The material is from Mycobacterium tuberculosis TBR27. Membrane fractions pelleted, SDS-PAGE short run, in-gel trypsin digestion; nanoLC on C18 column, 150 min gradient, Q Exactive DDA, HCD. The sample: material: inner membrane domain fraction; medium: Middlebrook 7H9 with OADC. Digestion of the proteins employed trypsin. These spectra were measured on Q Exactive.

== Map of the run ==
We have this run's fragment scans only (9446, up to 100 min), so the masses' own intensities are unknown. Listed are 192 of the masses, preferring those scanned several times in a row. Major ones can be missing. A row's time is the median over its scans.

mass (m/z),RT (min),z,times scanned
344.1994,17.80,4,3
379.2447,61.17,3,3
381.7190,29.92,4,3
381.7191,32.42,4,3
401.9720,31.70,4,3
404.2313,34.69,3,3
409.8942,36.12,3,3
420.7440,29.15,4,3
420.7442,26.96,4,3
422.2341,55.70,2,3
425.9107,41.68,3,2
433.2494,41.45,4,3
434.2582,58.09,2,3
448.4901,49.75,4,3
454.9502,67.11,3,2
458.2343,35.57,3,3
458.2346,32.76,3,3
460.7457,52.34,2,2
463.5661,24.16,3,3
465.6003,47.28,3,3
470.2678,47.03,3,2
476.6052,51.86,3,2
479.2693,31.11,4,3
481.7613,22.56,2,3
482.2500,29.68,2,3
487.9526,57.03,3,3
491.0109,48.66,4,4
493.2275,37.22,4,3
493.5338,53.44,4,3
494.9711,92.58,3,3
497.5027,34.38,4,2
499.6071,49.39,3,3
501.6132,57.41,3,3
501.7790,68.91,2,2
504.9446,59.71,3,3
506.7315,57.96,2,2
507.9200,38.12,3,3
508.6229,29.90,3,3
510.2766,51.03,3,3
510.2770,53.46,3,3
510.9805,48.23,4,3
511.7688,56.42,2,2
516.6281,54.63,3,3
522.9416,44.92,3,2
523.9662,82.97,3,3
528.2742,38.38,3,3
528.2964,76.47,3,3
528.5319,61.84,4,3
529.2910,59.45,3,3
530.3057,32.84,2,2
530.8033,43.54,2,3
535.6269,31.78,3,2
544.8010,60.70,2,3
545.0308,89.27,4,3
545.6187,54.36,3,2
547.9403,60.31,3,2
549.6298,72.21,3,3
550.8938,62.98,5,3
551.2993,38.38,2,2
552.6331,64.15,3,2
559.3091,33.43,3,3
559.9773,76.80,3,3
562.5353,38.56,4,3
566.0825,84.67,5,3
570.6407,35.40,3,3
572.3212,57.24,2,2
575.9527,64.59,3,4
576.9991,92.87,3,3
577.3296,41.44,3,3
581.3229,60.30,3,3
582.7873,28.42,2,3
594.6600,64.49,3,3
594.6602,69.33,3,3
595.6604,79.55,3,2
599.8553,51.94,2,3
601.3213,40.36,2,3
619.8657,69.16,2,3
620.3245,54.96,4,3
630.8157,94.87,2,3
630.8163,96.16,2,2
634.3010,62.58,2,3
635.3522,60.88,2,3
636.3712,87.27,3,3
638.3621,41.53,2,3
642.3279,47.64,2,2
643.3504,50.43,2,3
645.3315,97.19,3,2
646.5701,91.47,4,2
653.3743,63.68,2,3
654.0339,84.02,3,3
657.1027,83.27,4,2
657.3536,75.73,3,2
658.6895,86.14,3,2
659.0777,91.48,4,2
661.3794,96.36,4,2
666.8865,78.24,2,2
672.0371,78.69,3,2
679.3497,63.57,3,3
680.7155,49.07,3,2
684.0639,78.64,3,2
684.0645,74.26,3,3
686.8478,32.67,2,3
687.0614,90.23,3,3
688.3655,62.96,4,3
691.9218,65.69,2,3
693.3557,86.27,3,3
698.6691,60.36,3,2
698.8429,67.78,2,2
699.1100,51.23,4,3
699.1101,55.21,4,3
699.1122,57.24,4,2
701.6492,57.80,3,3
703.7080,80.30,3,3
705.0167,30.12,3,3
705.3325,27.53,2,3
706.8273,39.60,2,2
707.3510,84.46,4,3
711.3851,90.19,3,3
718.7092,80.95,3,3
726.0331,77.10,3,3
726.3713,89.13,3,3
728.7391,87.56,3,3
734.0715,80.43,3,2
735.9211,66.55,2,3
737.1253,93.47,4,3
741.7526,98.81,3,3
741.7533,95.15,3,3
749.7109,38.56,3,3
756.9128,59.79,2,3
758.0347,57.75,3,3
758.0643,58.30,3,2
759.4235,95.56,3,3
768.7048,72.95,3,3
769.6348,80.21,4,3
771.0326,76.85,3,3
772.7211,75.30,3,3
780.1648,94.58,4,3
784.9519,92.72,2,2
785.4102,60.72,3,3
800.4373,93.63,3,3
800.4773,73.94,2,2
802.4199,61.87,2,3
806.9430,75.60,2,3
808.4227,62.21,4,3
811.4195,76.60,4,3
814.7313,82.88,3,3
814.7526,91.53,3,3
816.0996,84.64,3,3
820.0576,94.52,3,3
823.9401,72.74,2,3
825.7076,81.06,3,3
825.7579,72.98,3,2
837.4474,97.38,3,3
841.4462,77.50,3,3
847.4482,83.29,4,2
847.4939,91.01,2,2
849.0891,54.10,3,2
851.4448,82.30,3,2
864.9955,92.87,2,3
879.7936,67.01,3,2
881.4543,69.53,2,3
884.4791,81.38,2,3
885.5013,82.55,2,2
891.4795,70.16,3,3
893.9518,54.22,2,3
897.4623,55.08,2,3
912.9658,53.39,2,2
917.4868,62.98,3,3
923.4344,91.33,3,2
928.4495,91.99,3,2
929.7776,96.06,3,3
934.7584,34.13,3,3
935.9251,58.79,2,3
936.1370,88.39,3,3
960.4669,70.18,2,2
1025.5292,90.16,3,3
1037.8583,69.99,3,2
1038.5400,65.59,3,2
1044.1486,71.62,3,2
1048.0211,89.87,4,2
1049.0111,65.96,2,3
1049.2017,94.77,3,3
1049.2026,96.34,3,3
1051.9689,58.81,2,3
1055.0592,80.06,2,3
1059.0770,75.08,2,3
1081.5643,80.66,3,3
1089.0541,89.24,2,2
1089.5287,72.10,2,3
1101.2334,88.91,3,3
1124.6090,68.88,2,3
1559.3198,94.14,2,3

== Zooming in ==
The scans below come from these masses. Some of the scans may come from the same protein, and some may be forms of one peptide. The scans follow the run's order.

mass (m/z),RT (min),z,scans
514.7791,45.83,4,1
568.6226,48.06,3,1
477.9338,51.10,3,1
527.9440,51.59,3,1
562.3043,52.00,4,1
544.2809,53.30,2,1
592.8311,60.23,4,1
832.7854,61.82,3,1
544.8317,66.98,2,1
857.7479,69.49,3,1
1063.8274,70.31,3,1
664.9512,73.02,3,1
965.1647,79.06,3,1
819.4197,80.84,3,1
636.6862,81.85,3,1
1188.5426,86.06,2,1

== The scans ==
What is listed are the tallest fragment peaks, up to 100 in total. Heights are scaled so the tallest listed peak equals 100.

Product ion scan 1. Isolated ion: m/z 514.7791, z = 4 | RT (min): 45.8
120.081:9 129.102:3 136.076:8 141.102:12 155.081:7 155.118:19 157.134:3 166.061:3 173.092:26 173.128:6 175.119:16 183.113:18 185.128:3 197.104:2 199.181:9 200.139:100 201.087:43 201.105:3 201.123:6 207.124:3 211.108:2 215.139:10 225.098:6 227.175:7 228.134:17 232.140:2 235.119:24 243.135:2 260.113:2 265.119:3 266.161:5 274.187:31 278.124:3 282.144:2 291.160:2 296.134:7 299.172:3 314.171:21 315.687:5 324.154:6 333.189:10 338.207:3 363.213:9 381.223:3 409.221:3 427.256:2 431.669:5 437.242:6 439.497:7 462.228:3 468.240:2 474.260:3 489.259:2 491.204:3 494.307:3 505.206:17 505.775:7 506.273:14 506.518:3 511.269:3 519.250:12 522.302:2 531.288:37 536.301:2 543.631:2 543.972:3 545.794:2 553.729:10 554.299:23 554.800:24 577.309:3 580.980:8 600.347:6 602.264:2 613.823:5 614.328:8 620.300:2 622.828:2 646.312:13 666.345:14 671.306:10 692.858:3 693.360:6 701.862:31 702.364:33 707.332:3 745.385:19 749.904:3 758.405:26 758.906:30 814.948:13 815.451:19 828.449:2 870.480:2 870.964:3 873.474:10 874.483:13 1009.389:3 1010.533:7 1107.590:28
Possible identities:
1. NIAELLASHPHKVDGAEVR (99%)
Ion assignments: internal IA-CO 157.13; internal AE-CO 173.09; y1 175.12; internal IA 185.13; internal SH-CO 197.10; internal LL-CO 199.18; a2 200.14; internal AE 201.09; internal HP-CO 207.12; b2-NH3 211.11; internal EL-CO 215.14; internal SH 225.10; internal LL 227.18; b2 228.13; internal HP 235.12; internal EL 243.14; internal HK 266.16; y2 274.19; internal ASH-H2O 278.12; b3-NH3 282.14; internal ASH 296.13; b3 299.17; internal IAE 314.17; internal PHK 363.21; internal LASH 409.22; internal IAEL 427.26; y8++ 437.24; y13+++ 468.24; y4 474.26; y9++ 505.78; y5 531.29; y15+++ 543.63; y15+++ isotope 543.97; y10++ 554.30; y10++ isotope 554.80; internal PHKVD 577.31; y11-H2O++ 613.82; y11++ 622.83; y6 646.31; y12++ 666.35; y13-H2O++ 692.86; y13++ 701.86; y13++ isotope 702.36; y7 745.39; y14++ 758.41; y14++ isotope 758.91; y15++ 814.95; y15++ isotope 815.45; y16-NH3++ 870.96; y8 873.47; y9 1010.53; y10 1107.59

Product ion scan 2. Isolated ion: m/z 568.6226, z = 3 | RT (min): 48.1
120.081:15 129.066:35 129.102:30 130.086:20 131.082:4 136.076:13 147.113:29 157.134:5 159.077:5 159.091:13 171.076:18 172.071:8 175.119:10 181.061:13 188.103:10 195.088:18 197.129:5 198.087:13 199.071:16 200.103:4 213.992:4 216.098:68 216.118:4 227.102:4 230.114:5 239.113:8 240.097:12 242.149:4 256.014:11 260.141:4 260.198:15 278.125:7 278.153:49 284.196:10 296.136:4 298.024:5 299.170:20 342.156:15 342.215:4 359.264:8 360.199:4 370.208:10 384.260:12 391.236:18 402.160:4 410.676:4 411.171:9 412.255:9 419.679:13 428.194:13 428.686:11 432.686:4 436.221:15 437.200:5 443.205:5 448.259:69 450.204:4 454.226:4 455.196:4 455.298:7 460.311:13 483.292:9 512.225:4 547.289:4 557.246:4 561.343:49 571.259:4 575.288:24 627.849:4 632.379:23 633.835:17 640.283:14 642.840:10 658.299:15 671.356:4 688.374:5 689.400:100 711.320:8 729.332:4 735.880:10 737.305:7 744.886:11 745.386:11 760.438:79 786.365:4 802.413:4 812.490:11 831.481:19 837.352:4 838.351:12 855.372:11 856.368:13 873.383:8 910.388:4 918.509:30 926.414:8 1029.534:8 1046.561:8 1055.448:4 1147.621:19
Possible identities:
1. TNFGHTQSAAGALGLMK (99%)
Ion assignments: imm(F) 120.08; internal AG 129.07; y1-H2O 129.10; y1-NH3 130.09; internal SA-CO 131.08; y1 147.11; internal SA 159.08; a2 188.10; internal GH 195.09; b2-H2O 198.09; b2-NH3 199.07; internal AAG 200.10; b2 216.10; y4-NH3++ 216.12; internal TQ 230.11; internal HT 239.11; internal GAL 242.15; y2-H2O 260.14; internal GHT-H2O 278.13; y2 278.15; internal LGL 284.20; internal GHT 296.14; internal GALG 299.17; internal FGH 342.16; y3 391.24; b8-H2O++ 428.19; b8-NH3++ 428.69; b8++ 437.20; internal FGHT 443.21; y4 448.26; b5 557.25; y5 561.34; y6 632.38; y13-H2O++ 633.84; b6-H2O 640.28; y13++ 642.84; b6 658.30; y14++ 671.36; y7 689.40; y15-H2O++ 735.88; y15++ 744.89; y15++ isotope 745.39; y8 760.44; y9 831.48; b8-H2O 855.37; b8-NH3 856.37; b8 873.38; y10 918.51; b9-H2O 926.41; y11-NH3 1029.53; y11 1046.56; b11-NH3 1055.45; y12 1147.62

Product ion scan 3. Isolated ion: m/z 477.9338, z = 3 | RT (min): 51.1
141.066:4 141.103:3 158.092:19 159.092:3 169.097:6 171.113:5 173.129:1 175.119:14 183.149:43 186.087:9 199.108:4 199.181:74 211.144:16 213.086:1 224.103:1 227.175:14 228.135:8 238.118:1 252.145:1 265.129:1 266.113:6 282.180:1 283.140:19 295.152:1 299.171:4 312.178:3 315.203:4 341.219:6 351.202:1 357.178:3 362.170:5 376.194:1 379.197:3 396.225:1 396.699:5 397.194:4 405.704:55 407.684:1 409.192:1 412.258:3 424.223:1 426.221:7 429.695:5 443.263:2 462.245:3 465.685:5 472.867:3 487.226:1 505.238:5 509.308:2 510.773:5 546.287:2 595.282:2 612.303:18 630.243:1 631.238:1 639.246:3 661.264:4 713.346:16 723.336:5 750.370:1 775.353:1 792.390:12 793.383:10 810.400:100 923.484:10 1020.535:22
Possible identities:
1. LINAPLPTWNHR (99%)
Ion assignments: internal AP-CO 141.10; y1-NH3 158.09; imm(W) 159.09; internal AP 169.10; internal PT-CO 171.11; y1 175.12; internal PL-CO 183.15; internal NA 186.09; internal PT 199.11; a2 199.18; internal PL 211.14; b2 227.18; internal IN 228.14; internal APL 282.18; internal NAP 283.14; y2-NH3 295.15; internal INA 299.17; y2 312.18; b3 341.22; y5++ 357.18; internal INAP 396.23; y6-H2O++ 396.70; y6-NH3++ 397.19; y6++ 405.70; y3-NH3 409.19; b4 412.26; y3 426.22; y7++ 462.25; b5 509.31; y8++ 510.77; y9++ 546.29; y4 612.30; y5 713.35; y6-H2O 792.39; y6-H2O isotope 793.38; y6 810.40; y7 923.48; y8 1020.54

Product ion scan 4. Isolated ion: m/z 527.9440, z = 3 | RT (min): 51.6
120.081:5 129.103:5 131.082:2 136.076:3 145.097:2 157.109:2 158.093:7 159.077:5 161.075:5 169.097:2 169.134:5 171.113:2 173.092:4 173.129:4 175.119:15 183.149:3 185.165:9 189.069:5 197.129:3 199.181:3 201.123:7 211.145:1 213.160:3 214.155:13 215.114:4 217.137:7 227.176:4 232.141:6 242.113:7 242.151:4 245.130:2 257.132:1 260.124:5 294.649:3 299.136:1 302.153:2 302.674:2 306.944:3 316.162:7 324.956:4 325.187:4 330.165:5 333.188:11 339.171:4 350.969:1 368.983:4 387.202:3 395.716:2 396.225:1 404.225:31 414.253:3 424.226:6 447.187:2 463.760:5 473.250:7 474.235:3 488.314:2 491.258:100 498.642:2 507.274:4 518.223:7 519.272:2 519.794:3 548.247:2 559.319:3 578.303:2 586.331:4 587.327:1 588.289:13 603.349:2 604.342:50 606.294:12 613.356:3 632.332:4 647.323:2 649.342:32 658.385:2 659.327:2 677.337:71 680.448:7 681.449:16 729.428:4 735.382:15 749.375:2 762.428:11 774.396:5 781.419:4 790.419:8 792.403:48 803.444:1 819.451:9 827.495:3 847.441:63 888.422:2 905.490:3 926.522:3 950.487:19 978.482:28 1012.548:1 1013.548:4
Possible identities:
1. RFASGSALGMLSATGR (99%)
Ion assignments: imm(F) 120.08; internal AS-CO 131.08; internal AT-CO 145.10; y1-H2O 157.11; y1-NH3 158.09; internal AS 159.08; internal GM-CO 161.08; internal LG 171.11; internal AT 173.09; internal LS-CO 173.13; y1 175.12; internal GM 189.07; internal LS 201.12; y2-NH3 215.11; internal ML-CO 217.14; y2 232.14; internal SAT-H2O 242.11; internal ALG 242.15; internal ML 245.13; internal SAT 260.12; b6-H2O++ 294.65; internal LGM 302.15; y6++ 302.67; y3-NH3 316.16; b7-H2O++ 330.17; y3 333.19; b7++ 339.17; y4-NH3 387.20; b8++ 395.72; b8++ isotope 396.23; y4 404.23; b9++ 424.23; y5-H2O 473.25; y5-NH3 474.24; y5 491.26; b5 519.27; a6 578.30; y6-H2O 586.33; y6-H2O isotope 587.33; b6-H2O 588.29; y6 604.34; b6 606.29; a7 649.34; b7-H2O 659.33; b7 677.34; y7 735.38; a8 762.43; y8-H2O 774.40; b8 790.42; y8 792.40; a9 819.45; b9 847.44; y9 905.49; a10 950.49; b10 978.48

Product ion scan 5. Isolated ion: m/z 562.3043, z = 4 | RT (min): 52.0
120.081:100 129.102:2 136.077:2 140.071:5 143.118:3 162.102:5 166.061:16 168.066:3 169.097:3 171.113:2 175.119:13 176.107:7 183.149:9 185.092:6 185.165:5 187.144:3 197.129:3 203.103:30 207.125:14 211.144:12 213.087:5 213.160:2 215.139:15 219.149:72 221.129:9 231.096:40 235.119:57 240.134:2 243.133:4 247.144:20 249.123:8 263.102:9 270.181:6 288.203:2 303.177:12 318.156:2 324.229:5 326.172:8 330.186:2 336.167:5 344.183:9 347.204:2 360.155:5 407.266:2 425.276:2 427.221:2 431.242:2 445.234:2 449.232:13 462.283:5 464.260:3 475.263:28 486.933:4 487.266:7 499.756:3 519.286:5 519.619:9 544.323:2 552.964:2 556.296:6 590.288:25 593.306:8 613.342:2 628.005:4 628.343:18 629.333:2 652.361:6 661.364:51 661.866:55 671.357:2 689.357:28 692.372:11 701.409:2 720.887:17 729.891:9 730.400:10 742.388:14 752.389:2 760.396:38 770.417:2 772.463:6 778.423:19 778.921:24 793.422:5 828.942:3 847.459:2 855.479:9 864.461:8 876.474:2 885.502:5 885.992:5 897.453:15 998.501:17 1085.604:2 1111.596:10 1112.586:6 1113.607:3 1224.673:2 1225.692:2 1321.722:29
Possible identities:
1. VFTELTPHPLLTHAVDQTAR (99%)
Ion assignments: imm(F) 120.08; internal AV-CO 143.12; internal AV 171.11; y1 175.12; internal PL-CO 183.15; internal LT-CO 187.14; internal LT-H2O 197.13; internal TE-CO 203.10; internal PH-CO 207.13; internal PL 211.14; internal TE-H2O 213.09; internal LT 215.14; a2 219.15; internal FT-CO 221.13; internal TE 231.10; internal PH 235.12; internal EL 243.13; b2 247.14; internal FT 249.12; internal TPH-H2O 318.16; internal PLL 324.23; internal TEL-H2O 326.17; b3-H2O 330.19; internal TPH 336.17; internal TEL 344.18; y3 347.20; internal PLLT 425.28; internal TELT 445.23; y8++ 449.23; y4 475.26; y13+++ 486.93; y13+++ isotope 487.27; y9++ 499.76; y14+++ 519.29; y14+++ isotope 519.62; y10++ 556.30; y5 590.29; y12-H2O++ 652.36; y12++ 661.36; y12++ isotope 661.87; y6 689.36; y13-H2O++ 720.89; y13++ 729.89; y13++ isotope 730.40; y7-H2O 742.39; y7 760.40; b7-H2O 770.42; y14++ 778.42; y14++ isotope 778.92; y16-H2O++ 876.47; y8 897.45; y9 998.50; y10 1111.60; y10 isotope 1112.59; y10 2nd isotope 1113.61; y11 1224.67; y11 isotope 1225.69; y12 1321.72

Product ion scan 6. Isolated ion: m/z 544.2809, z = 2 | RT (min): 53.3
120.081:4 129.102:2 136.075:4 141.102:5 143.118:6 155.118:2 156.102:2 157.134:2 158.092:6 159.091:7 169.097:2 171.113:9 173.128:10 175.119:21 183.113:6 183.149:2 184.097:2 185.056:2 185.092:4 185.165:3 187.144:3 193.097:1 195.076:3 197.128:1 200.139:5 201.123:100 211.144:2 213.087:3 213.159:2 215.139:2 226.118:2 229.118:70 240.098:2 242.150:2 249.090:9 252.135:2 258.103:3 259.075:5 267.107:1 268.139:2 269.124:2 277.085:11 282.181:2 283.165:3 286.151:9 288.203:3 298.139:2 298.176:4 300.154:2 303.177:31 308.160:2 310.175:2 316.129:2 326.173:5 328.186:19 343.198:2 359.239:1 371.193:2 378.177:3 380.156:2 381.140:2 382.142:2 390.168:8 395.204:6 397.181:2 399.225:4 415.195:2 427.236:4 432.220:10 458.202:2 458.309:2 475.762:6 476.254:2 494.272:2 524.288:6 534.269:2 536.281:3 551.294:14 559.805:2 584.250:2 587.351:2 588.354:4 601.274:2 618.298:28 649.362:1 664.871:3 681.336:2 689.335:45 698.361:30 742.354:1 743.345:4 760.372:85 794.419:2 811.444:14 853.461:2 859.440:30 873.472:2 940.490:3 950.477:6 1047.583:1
Possible identities:
1. DLVAAWEQR (99%)
Ion assignments: internal VA-CO 143.12; y1-NH3 158.09; imm(W) 159.09; internal VA 171.11; y1 175.12; internal LV-CO 185.17; a2 201.12; internal LV 213.16; b2 229.12; internal EQ-H2O 240.10; internal VAA 242.15; internal EQ 258.10; y2-NH3 286.15; y2 303.18; b3-H2O 310.18; internal WE 316.13; b3 328.19; b4 399.23; y3-NH3 415.20; y3 432.22; internal AAWE 458.20; y4-NH3 601.27; y4 618.30; y5 689.34; y6-NH3 743.35; y6 760.37; y7 859.44

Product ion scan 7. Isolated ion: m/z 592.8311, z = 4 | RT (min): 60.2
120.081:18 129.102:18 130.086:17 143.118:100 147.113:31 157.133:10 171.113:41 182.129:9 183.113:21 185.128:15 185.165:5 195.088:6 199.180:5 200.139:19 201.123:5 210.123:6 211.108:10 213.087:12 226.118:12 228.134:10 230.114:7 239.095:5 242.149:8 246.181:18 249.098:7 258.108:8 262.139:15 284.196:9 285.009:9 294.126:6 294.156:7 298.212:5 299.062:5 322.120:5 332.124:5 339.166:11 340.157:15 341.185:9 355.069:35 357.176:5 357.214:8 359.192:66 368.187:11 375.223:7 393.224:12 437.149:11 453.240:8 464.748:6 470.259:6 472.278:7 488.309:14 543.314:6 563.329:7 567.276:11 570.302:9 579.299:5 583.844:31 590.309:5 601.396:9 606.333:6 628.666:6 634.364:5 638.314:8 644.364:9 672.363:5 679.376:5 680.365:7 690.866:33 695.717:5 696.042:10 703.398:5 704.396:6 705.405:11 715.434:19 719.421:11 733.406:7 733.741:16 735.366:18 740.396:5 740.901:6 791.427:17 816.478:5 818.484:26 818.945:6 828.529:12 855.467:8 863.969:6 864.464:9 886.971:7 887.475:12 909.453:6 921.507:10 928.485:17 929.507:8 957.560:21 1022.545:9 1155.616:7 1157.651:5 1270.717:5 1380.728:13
Possible identities:
1. AVLALQHGVVPQNLHFTALPDK (99%)
Ion assignments: imm(F) 120.08; y1-H2O 129.10; y1-NH3 130.09; a2 143.12; y1 147.11; b2 171.11; y2 262.14; b3 284.20; internal HGV 294.16; internal LAL 298.21; internal PQN 340.16; y3-H2O 341.19; y3 359.19; internal HGVV 393.22; internal PQNL 453.24; y8++ 464.75; y4 472.28; y5 543.31; internal PQNLH 590.31; y6 644.36; y12++ 690.87; y19+++ 695.72; y19+++ isotope 696.04; y13++ 740.40; y13++ isotope 740.90; y7 791.43; y16++ 886.97; y16++ isotope 887.48; y8 928.49; y10 1155.62; y12 1380.73

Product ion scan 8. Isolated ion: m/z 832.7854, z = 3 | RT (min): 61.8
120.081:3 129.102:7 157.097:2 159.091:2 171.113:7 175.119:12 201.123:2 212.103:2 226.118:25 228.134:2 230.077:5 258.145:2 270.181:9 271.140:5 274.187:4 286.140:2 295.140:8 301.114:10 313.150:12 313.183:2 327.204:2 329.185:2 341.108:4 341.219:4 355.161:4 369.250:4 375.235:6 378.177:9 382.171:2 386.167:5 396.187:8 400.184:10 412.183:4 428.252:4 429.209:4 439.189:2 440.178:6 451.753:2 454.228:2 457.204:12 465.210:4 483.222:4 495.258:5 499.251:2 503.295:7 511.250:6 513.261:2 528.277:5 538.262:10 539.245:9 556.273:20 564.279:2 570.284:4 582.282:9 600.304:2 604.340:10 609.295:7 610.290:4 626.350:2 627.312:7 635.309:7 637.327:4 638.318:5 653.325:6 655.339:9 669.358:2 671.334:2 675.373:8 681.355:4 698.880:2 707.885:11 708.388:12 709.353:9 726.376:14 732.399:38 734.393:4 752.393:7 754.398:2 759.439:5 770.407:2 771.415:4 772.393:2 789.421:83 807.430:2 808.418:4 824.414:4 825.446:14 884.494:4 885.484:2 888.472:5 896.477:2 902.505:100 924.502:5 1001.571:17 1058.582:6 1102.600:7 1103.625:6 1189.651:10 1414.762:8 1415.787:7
Possible identities:
1. GVNDAVVAVVASPQSTVIGGATQTVR (99%)
Ion assignments: a2 129.10; b2 157.10; internal AV 171.11; y1 175.12; internal TV 201.12; internal PQ 226.12; internal IGG 228.13; internal ND 230.08; internal VAS 258.15; internal AVV 270.18; b3 271.14; y2 274.19; internal DAV 286.14; internal SPQ-H2O 295.14; internal NDA 301.11; internal SPQ 313.15; internal VIGG 327.20; y6-H2O++ 329.19; internal AVVA 341.22; internal VVAV 369.25; y3 375.24; b4 386.17; internal VNDA 400.18; a5 429.21; b5-H2O 439.19; b5-NH3 440.18; y9++ 451.75; b5 457.20; y4 503.30; internal PQSTV 513.26; a6 528.28; b6-H2O 538.26; b6-NH3 539.25; b6 556.27; y5 604.34; internal PQSTVI 626.35; b7-H2O 637.33; b7-NH3 638.32; b7 655.34; y6 675.37; y14-H2O++ 698.88; y14++ 707.89; y14++ isotope 708.39; b8-NH3 709.35; b8 726.38; y7 732.40; y8-H2O 771.42; y8-NH3 772.39; y8 789.42; b9-H2O 807.43; b9-NH3 808.42; b9 825.45; y9-H2O 884.49; y9-NH3 885.48; y9 902.51; y10 1001.57; y12 1189.65; y14 1414.76; y14 isotope 1415.79

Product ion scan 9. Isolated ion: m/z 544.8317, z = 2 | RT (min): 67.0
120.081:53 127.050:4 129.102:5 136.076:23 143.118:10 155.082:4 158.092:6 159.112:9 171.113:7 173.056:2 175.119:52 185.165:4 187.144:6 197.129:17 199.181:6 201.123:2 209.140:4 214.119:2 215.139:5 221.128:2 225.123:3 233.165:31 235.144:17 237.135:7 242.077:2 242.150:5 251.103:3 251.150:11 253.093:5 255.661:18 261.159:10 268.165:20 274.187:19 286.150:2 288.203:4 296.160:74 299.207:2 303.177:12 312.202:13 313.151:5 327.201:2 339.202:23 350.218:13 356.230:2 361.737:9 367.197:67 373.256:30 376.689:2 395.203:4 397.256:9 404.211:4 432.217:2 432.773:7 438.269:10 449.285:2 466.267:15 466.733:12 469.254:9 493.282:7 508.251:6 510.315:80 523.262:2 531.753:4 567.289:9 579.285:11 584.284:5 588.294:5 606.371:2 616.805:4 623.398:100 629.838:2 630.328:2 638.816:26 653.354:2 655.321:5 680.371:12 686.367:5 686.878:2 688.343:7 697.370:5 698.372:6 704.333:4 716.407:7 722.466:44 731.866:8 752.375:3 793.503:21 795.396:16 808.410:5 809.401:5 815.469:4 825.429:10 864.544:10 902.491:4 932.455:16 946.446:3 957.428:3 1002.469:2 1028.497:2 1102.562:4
Possible identities:
1. [Gln->pyro-Glu]-QLAAVLHVVR (99%)
Ion assignments: internal AV-CO 143.12; y1-NH3 158.09; internal AV 171.11; y1 175.12; a2 197.13; internal HV-CO 209.14; b2 225.12; internal HV 237.14; internal AAV 242.15; internal LH 251.15; a3 268.17; y2 274.19; b3 296.16; y5++ 312.20; a4 339.20; internal VLH 350.22; y3-NH3 356.23; y6++ 361.74; b4 367.20; y3 373.26; y7++ 397.26; y8++ 432.77; a5 438.27; internal VLHV 449.29; b5 466.27; y4 510.32; y5-NH3 606.37; y5 623.40; b7 716.41; y6 722.47; y7 793.50; b8 815.47; y8 864.54

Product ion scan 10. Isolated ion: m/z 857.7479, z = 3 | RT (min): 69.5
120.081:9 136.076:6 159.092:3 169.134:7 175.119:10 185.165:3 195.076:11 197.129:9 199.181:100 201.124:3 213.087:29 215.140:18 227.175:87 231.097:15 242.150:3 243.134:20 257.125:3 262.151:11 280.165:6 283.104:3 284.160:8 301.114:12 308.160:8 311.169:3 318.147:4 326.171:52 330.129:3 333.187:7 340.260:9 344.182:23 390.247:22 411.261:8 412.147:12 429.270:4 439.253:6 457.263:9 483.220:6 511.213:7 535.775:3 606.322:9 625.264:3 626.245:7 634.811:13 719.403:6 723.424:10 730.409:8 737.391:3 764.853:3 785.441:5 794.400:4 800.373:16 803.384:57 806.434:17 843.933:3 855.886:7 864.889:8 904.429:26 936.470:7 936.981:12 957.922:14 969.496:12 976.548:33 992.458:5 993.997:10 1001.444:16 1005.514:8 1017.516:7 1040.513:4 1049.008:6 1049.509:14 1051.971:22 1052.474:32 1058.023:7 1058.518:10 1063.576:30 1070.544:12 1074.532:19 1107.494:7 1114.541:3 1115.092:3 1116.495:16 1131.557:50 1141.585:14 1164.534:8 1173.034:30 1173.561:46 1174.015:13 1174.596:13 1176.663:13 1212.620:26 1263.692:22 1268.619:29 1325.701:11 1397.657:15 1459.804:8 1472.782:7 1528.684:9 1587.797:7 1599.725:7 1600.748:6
Possible identities:
1. LLLETSWEAMEHGGLTPNQMASR (99%)
Ion assignments: imm(W) 159.09; y1 175.12; internal LT-H2O 197.13; a2 199.18; internal ET-H2O 213.09; internal LT 215.14; b2 227.18; internal ET 231.10; internal LE 243.13; y2 262.15; internal LET-H2O 326.17; y3 333.19; b3 340.26; internal LET 344.18; internal LLET 457.26; y12++ 634.81; y14++ 764.85; y15++ 800.37; y7 803.38; y16-H2O++ 855.89; y16++ 864.89; y8 904.43; y17++ 957.92; y18++ 1001.44; y9 1017.52; y19++ 1051.97; y19++ isotope 1052.47; y10 1074.53; y20-H2O++ 1107.49; y11-NH3 1114.54; y20++ 1116.50; y11 1131.56; y21-NH3++ 1164.53; y21++ 1173.03; y12 1268.62; y13 1397.66; y14 1528.68; y15 1599.73; y15 isotope 1600.75

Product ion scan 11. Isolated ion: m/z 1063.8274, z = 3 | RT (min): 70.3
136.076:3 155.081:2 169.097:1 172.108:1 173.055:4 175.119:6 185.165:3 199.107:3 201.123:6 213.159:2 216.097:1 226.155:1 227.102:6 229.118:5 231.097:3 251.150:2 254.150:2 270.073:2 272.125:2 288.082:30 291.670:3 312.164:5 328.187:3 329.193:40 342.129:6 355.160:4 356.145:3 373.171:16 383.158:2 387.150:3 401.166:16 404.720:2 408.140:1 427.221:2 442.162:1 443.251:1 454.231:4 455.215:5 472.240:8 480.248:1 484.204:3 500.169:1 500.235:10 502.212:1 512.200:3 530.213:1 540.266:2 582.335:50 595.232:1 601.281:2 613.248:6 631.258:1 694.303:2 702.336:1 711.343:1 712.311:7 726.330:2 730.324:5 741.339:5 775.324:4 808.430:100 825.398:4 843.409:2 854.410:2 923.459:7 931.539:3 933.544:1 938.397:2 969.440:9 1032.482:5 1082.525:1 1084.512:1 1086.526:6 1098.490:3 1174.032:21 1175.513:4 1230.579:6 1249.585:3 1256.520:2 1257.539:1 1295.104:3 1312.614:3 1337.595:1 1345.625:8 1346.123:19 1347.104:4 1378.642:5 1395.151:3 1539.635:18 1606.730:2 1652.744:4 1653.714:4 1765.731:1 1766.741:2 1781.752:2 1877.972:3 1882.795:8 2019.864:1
Possible identities:
1. GDDLVTEIPADRWDIDEYYDPEPGVPGR (99%)
Ion assignments: imm(Y) 136.08; internal PG 155.08; internal PA 169.10; b2 173.06; y1 175.12; internal LV-CO 185.17; internal PE-CO 199.11; internal VT 201.12; internal LV 213.16; internal PE 227.10; internal DL 229.12; internal TE 231.10; internal PGV 254.15; b3-H2O 270.07; b3 288.08; y6++ 291.67; y3-NH3 312.16; internal DLV 328.19; y3 329.19; internal DPE 342.13; a4 373.17; b4-H2O 383.16; b4 401.17; y8++ 404.72; internal DEY 408.14; internal YYD 442.16; internal LVTE 443.25; a5 472.24; internal PEPGV 480.25; b5 500.24; y6 582.34; b6 601.28; a7 702.34; b7-H2O 712.31; b7 730.32; internal PADRWD 741.34; y8 808.43; b8-H2O 825.40; b8 843.41; y9 923.46; y17++ 1032.48; y10 1086.53; y20++ 1174.03; y21++ 1230.58; y11 1249.59; y22++ 1295.10; y23++ 1345.63; y23++ isotope 1346.12; y12 1378.64; y24++ 1395.15; y14 1606.73

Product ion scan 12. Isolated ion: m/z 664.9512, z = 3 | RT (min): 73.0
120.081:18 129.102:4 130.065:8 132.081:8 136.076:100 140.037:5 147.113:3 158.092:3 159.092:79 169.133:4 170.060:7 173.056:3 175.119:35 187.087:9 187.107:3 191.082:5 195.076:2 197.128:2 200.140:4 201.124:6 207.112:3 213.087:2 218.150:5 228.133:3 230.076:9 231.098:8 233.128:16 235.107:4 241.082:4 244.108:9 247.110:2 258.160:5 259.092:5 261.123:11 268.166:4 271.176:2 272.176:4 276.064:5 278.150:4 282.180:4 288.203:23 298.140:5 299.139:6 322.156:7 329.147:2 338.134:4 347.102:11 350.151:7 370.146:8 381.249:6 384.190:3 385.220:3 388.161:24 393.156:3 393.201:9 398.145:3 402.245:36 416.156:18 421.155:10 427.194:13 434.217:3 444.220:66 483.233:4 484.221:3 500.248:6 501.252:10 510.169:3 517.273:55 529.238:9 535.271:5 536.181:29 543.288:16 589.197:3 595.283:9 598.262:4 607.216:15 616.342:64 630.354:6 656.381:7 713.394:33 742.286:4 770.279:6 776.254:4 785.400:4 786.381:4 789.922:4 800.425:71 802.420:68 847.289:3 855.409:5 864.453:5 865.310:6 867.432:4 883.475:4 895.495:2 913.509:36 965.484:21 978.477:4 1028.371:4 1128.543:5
Possible identities:
1. EEPYC[Carbamidomethyl]DAYYWVDNLR (99%)
Ion assignments: imm(Y) 136.08; y1-NH3 158.09; imm(W) 159.09; y1 175.12; internal NL-CO 200.14; internal AY-CO 207.11; internal NL 228.13; internal DN 230.08; a2 231.10; internal PY-CO 233.13; internal AY 235.11; b2-H2O 241.08; b2 259.09; internal PY 261.12; y2-NH3 271.18; internal C[Carbamidomethyl]D 276.06; y2 288.20; internal YW-CO 322.16; internal VDN 329.15; b3-H2O 338.13; internal C[Carbamidomethyl]DA 347.10; internal YW 350.15; y3-NH3 385.22; y6-NH3++ 393.20; y3 402.25; internal PYC[Carbamidomethyl] 421.16; y4-NH3 500.25; internal YC[Carbamidomethyl]DA 510.17; y4 517.27; internal PYC[Carbamidomethyl]D 536.18; internal PYC[Carbamidomethyl]DA 607.22; y5 616.34; internal PYC[Carbamidomethyl]DAY 770.28; b6-H2O 776.25; y6-NH3 785.40; y6 802.42; b7-H2O 847.29; b7 865.31; y7 965.48; b8 1028.37; y8 1128.54

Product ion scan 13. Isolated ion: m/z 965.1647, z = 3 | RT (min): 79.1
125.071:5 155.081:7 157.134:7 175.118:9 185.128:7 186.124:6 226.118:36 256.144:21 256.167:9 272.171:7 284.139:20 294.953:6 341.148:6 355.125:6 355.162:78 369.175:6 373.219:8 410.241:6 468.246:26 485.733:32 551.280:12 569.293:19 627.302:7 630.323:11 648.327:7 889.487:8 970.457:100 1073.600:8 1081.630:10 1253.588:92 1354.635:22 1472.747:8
Possible identities:
1. LAAIETNLFVPQEITPWPGADQETPR (90%)
Ion assignments: internal PG 155.08; a2 157.13; y1 175.12; b2 185.13; internal PQ 226.12; internal PW-CO 256.14; b3 256.17; y2 272.17; internal PW 284.14; internal PGAD 341.15; internal PQE 355.16; y3 373.22; internal PQEI 468.25; y9++ 485.73; internal PQEIT 569.29; y11++ 627.30; y5 630.32; y9 970.46; y11 1253.59; y12 1354.64

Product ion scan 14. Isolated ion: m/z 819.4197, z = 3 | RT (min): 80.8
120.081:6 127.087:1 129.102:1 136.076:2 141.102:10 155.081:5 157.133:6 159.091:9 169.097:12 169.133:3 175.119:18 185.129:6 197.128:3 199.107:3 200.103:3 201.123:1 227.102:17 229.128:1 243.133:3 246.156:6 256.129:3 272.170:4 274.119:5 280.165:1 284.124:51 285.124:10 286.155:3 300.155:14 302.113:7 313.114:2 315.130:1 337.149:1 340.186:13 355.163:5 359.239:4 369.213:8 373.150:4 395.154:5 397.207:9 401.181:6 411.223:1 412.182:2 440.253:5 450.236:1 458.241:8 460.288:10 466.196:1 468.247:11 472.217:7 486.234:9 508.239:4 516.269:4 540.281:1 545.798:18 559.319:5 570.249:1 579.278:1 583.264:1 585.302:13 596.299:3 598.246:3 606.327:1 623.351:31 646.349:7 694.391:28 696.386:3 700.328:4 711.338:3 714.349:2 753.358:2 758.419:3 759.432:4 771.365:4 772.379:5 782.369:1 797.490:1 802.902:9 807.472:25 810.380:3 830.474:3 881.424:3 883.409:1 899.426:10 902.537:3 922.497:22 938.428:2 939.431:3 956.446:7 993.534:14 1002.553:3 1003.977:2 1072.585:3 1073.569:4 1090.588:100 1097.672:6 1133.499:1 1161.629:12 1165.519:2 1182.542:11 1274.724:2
Possible identities:
1. LADWVDAQGPELAPADLAYTLAR (99%)
Ion assignments: internal GP-CO 127.09; imm(Y) 136.08; internal AP-CO 141.10; internal GP 155.08; a2 157.13; imm(W) 159.09; internal AP 169.10; y1 175.12; b2 185.13; internal PE-CO 199.11; internal AQ 200.10; internal PE 227.10; y2-NH3 229.13; internal EL 243.13; y2 246.16; internal DW-CO 274.12; internal GPE 284.12; internal GPE isotope 285.12; internal WV 286.16; b3 300.16; internal DW 302.11; internal DAQ 315.13; internal PEL 340.19; internal APAD 355.16; y3 359.24; internal ADW 373.15; internal GPEL 397.21; internal DWV 401.18; internal PELA 411.22; internal QGPE 412.18; a4 458.24; y4 460.29; internal PADLA 468.25; internal ADWV 472.22; b4 486.23; y10++ 545.80; b5 585.30; y5-NH3 606.33; y5 623.35; y6 694.39; b6 700.33; b7-H2O 753.36; b7 771.37; y7 807.47; b8 899.43; y8 922.50; b9-H2O 938.43; b9-H2O isotope 939.43; b9 956.45; y9 993.53; y10-H2O 1072.59; y10-NH3 1073.57; y10 1090.59; y11 1161.63; b11-NH3 1165.52; b11 1182.54

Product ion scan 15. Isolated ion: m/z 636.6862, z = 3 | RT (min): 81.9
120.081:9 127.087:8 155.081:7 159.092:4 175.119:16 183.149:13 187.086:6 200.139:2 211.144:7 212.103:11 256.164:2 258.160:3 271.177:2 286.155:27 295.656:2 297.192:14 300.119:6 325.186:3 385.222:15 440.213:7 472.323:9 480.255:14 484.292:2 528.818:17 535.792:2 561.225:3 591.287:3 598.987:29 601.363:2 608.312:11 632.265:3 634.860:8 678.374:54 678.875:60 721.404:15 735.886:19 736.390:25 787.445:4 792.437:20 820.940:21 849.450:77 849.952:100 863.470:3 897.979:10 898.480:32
Possible identities:
1. LPGGIDSPDRLWEALLR (90%)
Ion assignments: internal PG-CO 127.09; internal PG 155.08; imm(W) 159.09; y1 175.12; a2 183.15; b2 211.14; internal PGG 212.10; y2-NH3 271.18; a4 297.19; internal DSP 300.12; b4 325.19; y6-H2O++ 385.22; internal PGGID 440.21; y4 472.32; y8++ 528.82; y16+++ 598.99; y5 601.36; y10++ 634.86; y11++ 678.37; y11++ isotope 678.88; y12++ 735.89; y12++ isotope 736.39; y6 787.45; y14++ 820.94; y15++ 849.45; y15++ isotope 849.95; y16++ 897.98

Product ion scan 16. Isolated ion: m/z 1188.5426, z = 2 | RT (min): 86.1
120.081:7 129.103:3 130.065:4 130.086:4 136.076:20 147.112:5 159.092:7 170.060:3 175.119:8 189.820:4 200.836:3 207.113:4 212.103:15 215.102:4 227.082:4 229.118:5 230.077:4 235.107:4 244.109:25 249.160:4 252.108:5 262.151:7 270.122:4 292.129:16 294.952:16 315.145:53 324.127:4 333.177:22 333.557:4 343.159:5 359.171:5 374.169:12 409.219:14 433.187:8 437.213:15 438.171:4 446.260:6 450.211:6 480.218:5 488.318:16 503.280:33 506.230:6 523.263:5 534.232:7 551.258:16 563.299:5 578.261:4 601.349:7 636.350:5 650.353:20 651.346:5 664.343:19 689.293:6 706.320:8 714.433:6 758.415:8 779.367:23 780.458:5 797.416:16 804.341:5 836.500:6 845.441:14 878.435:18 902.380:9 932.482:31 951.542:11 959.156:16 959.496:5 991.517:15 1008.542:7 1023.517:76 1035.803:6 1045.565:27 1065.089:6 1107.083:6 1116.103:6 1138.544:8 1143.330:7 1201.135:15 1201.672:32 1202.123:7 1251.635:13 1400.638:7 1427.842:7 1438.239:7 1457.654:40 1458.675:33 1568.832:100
Possible identities:
1. WGAYLDNVGDFDPEFFGIGEK (99%)
Ion assignments: imm(F) 120.08; y1-H2O 129.10; y1-NH3 130.09; imm(Y) 136.08; y1 147.11; imm(W) 159.09; b2 244.11; internal GAY 292.13; b3 315.15; y3 333.18; internal LDN 343.16; internal PEF 374.17; y4 446.26; y5 503.28; internal YLDN 506.23; internal PEFFG 578.26; y6 650.35; y6 isotope 651.35; b6 706.32; y7 797.42; y9 1023.52; y10 1138.54; y12 1400.64; y13 1457.65; y13 isotope 1458.68

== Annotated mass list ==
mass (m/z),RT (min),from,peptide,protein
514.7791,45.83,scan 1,NIAELLASHPHKVDGAEVR,pks5
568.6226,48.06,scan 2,TNFGHTQSAAGALGLMK,pks5
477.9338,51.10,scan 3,LINAPLPTWNHR,pks5
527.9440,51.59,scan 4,RFASGSALGMLSATGR,pks5
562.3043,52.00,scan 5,VFTELTPHPLLTHAVDQTAR,pks5
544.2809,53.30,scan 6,DLVAAWEQR,pks5
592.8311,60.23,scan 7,AVLALQHGVVPQNLHFTALPDK,pks5
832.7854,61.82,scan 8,GVNDAVVAVVASPQSTVIGGATQTVR,pks5
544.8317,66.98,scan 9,[Gln->pyro-Glu]-QLAAVLHVVR,pks5
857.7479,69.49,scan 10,LLLETSWEAMEHGGLTPNQMASR,pks5
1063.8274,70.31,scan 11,GDDLVTEIPADRWDIDEYYDPEPGVPGR,pks5
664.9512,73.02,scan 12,EEPYC[Carbamidomethyl]DAYYWVDNLR,pks5
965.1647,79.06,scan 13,LAAIETNLFVPQEITPWPGADQETPR,pks5
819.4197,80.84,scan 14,LADWVDAQGPELAPADLAYTLAR,pks5
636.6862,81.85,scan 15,LPGGIDSPDRLWEALLR,pks5
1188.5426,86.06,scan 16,WGAYLDNVGDFDPEFFGIGEK,pks5

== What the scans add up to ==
- Scans 1, 2, 3, 4, 5, 6, 7, 8, 9, 10, 11, 12, 13, 14, 15 and 16: 16 peptides of Mycocerosic acid synthase-like polyketide synthase (pks5, O53901). These scans cover residues 26-70, 75-95, 106-128, 220-235, 352-416, 479-501, 690-724, 775-789, 808-827, 874-885, 1013-1022 and 1035-1053 of its 2108 residues.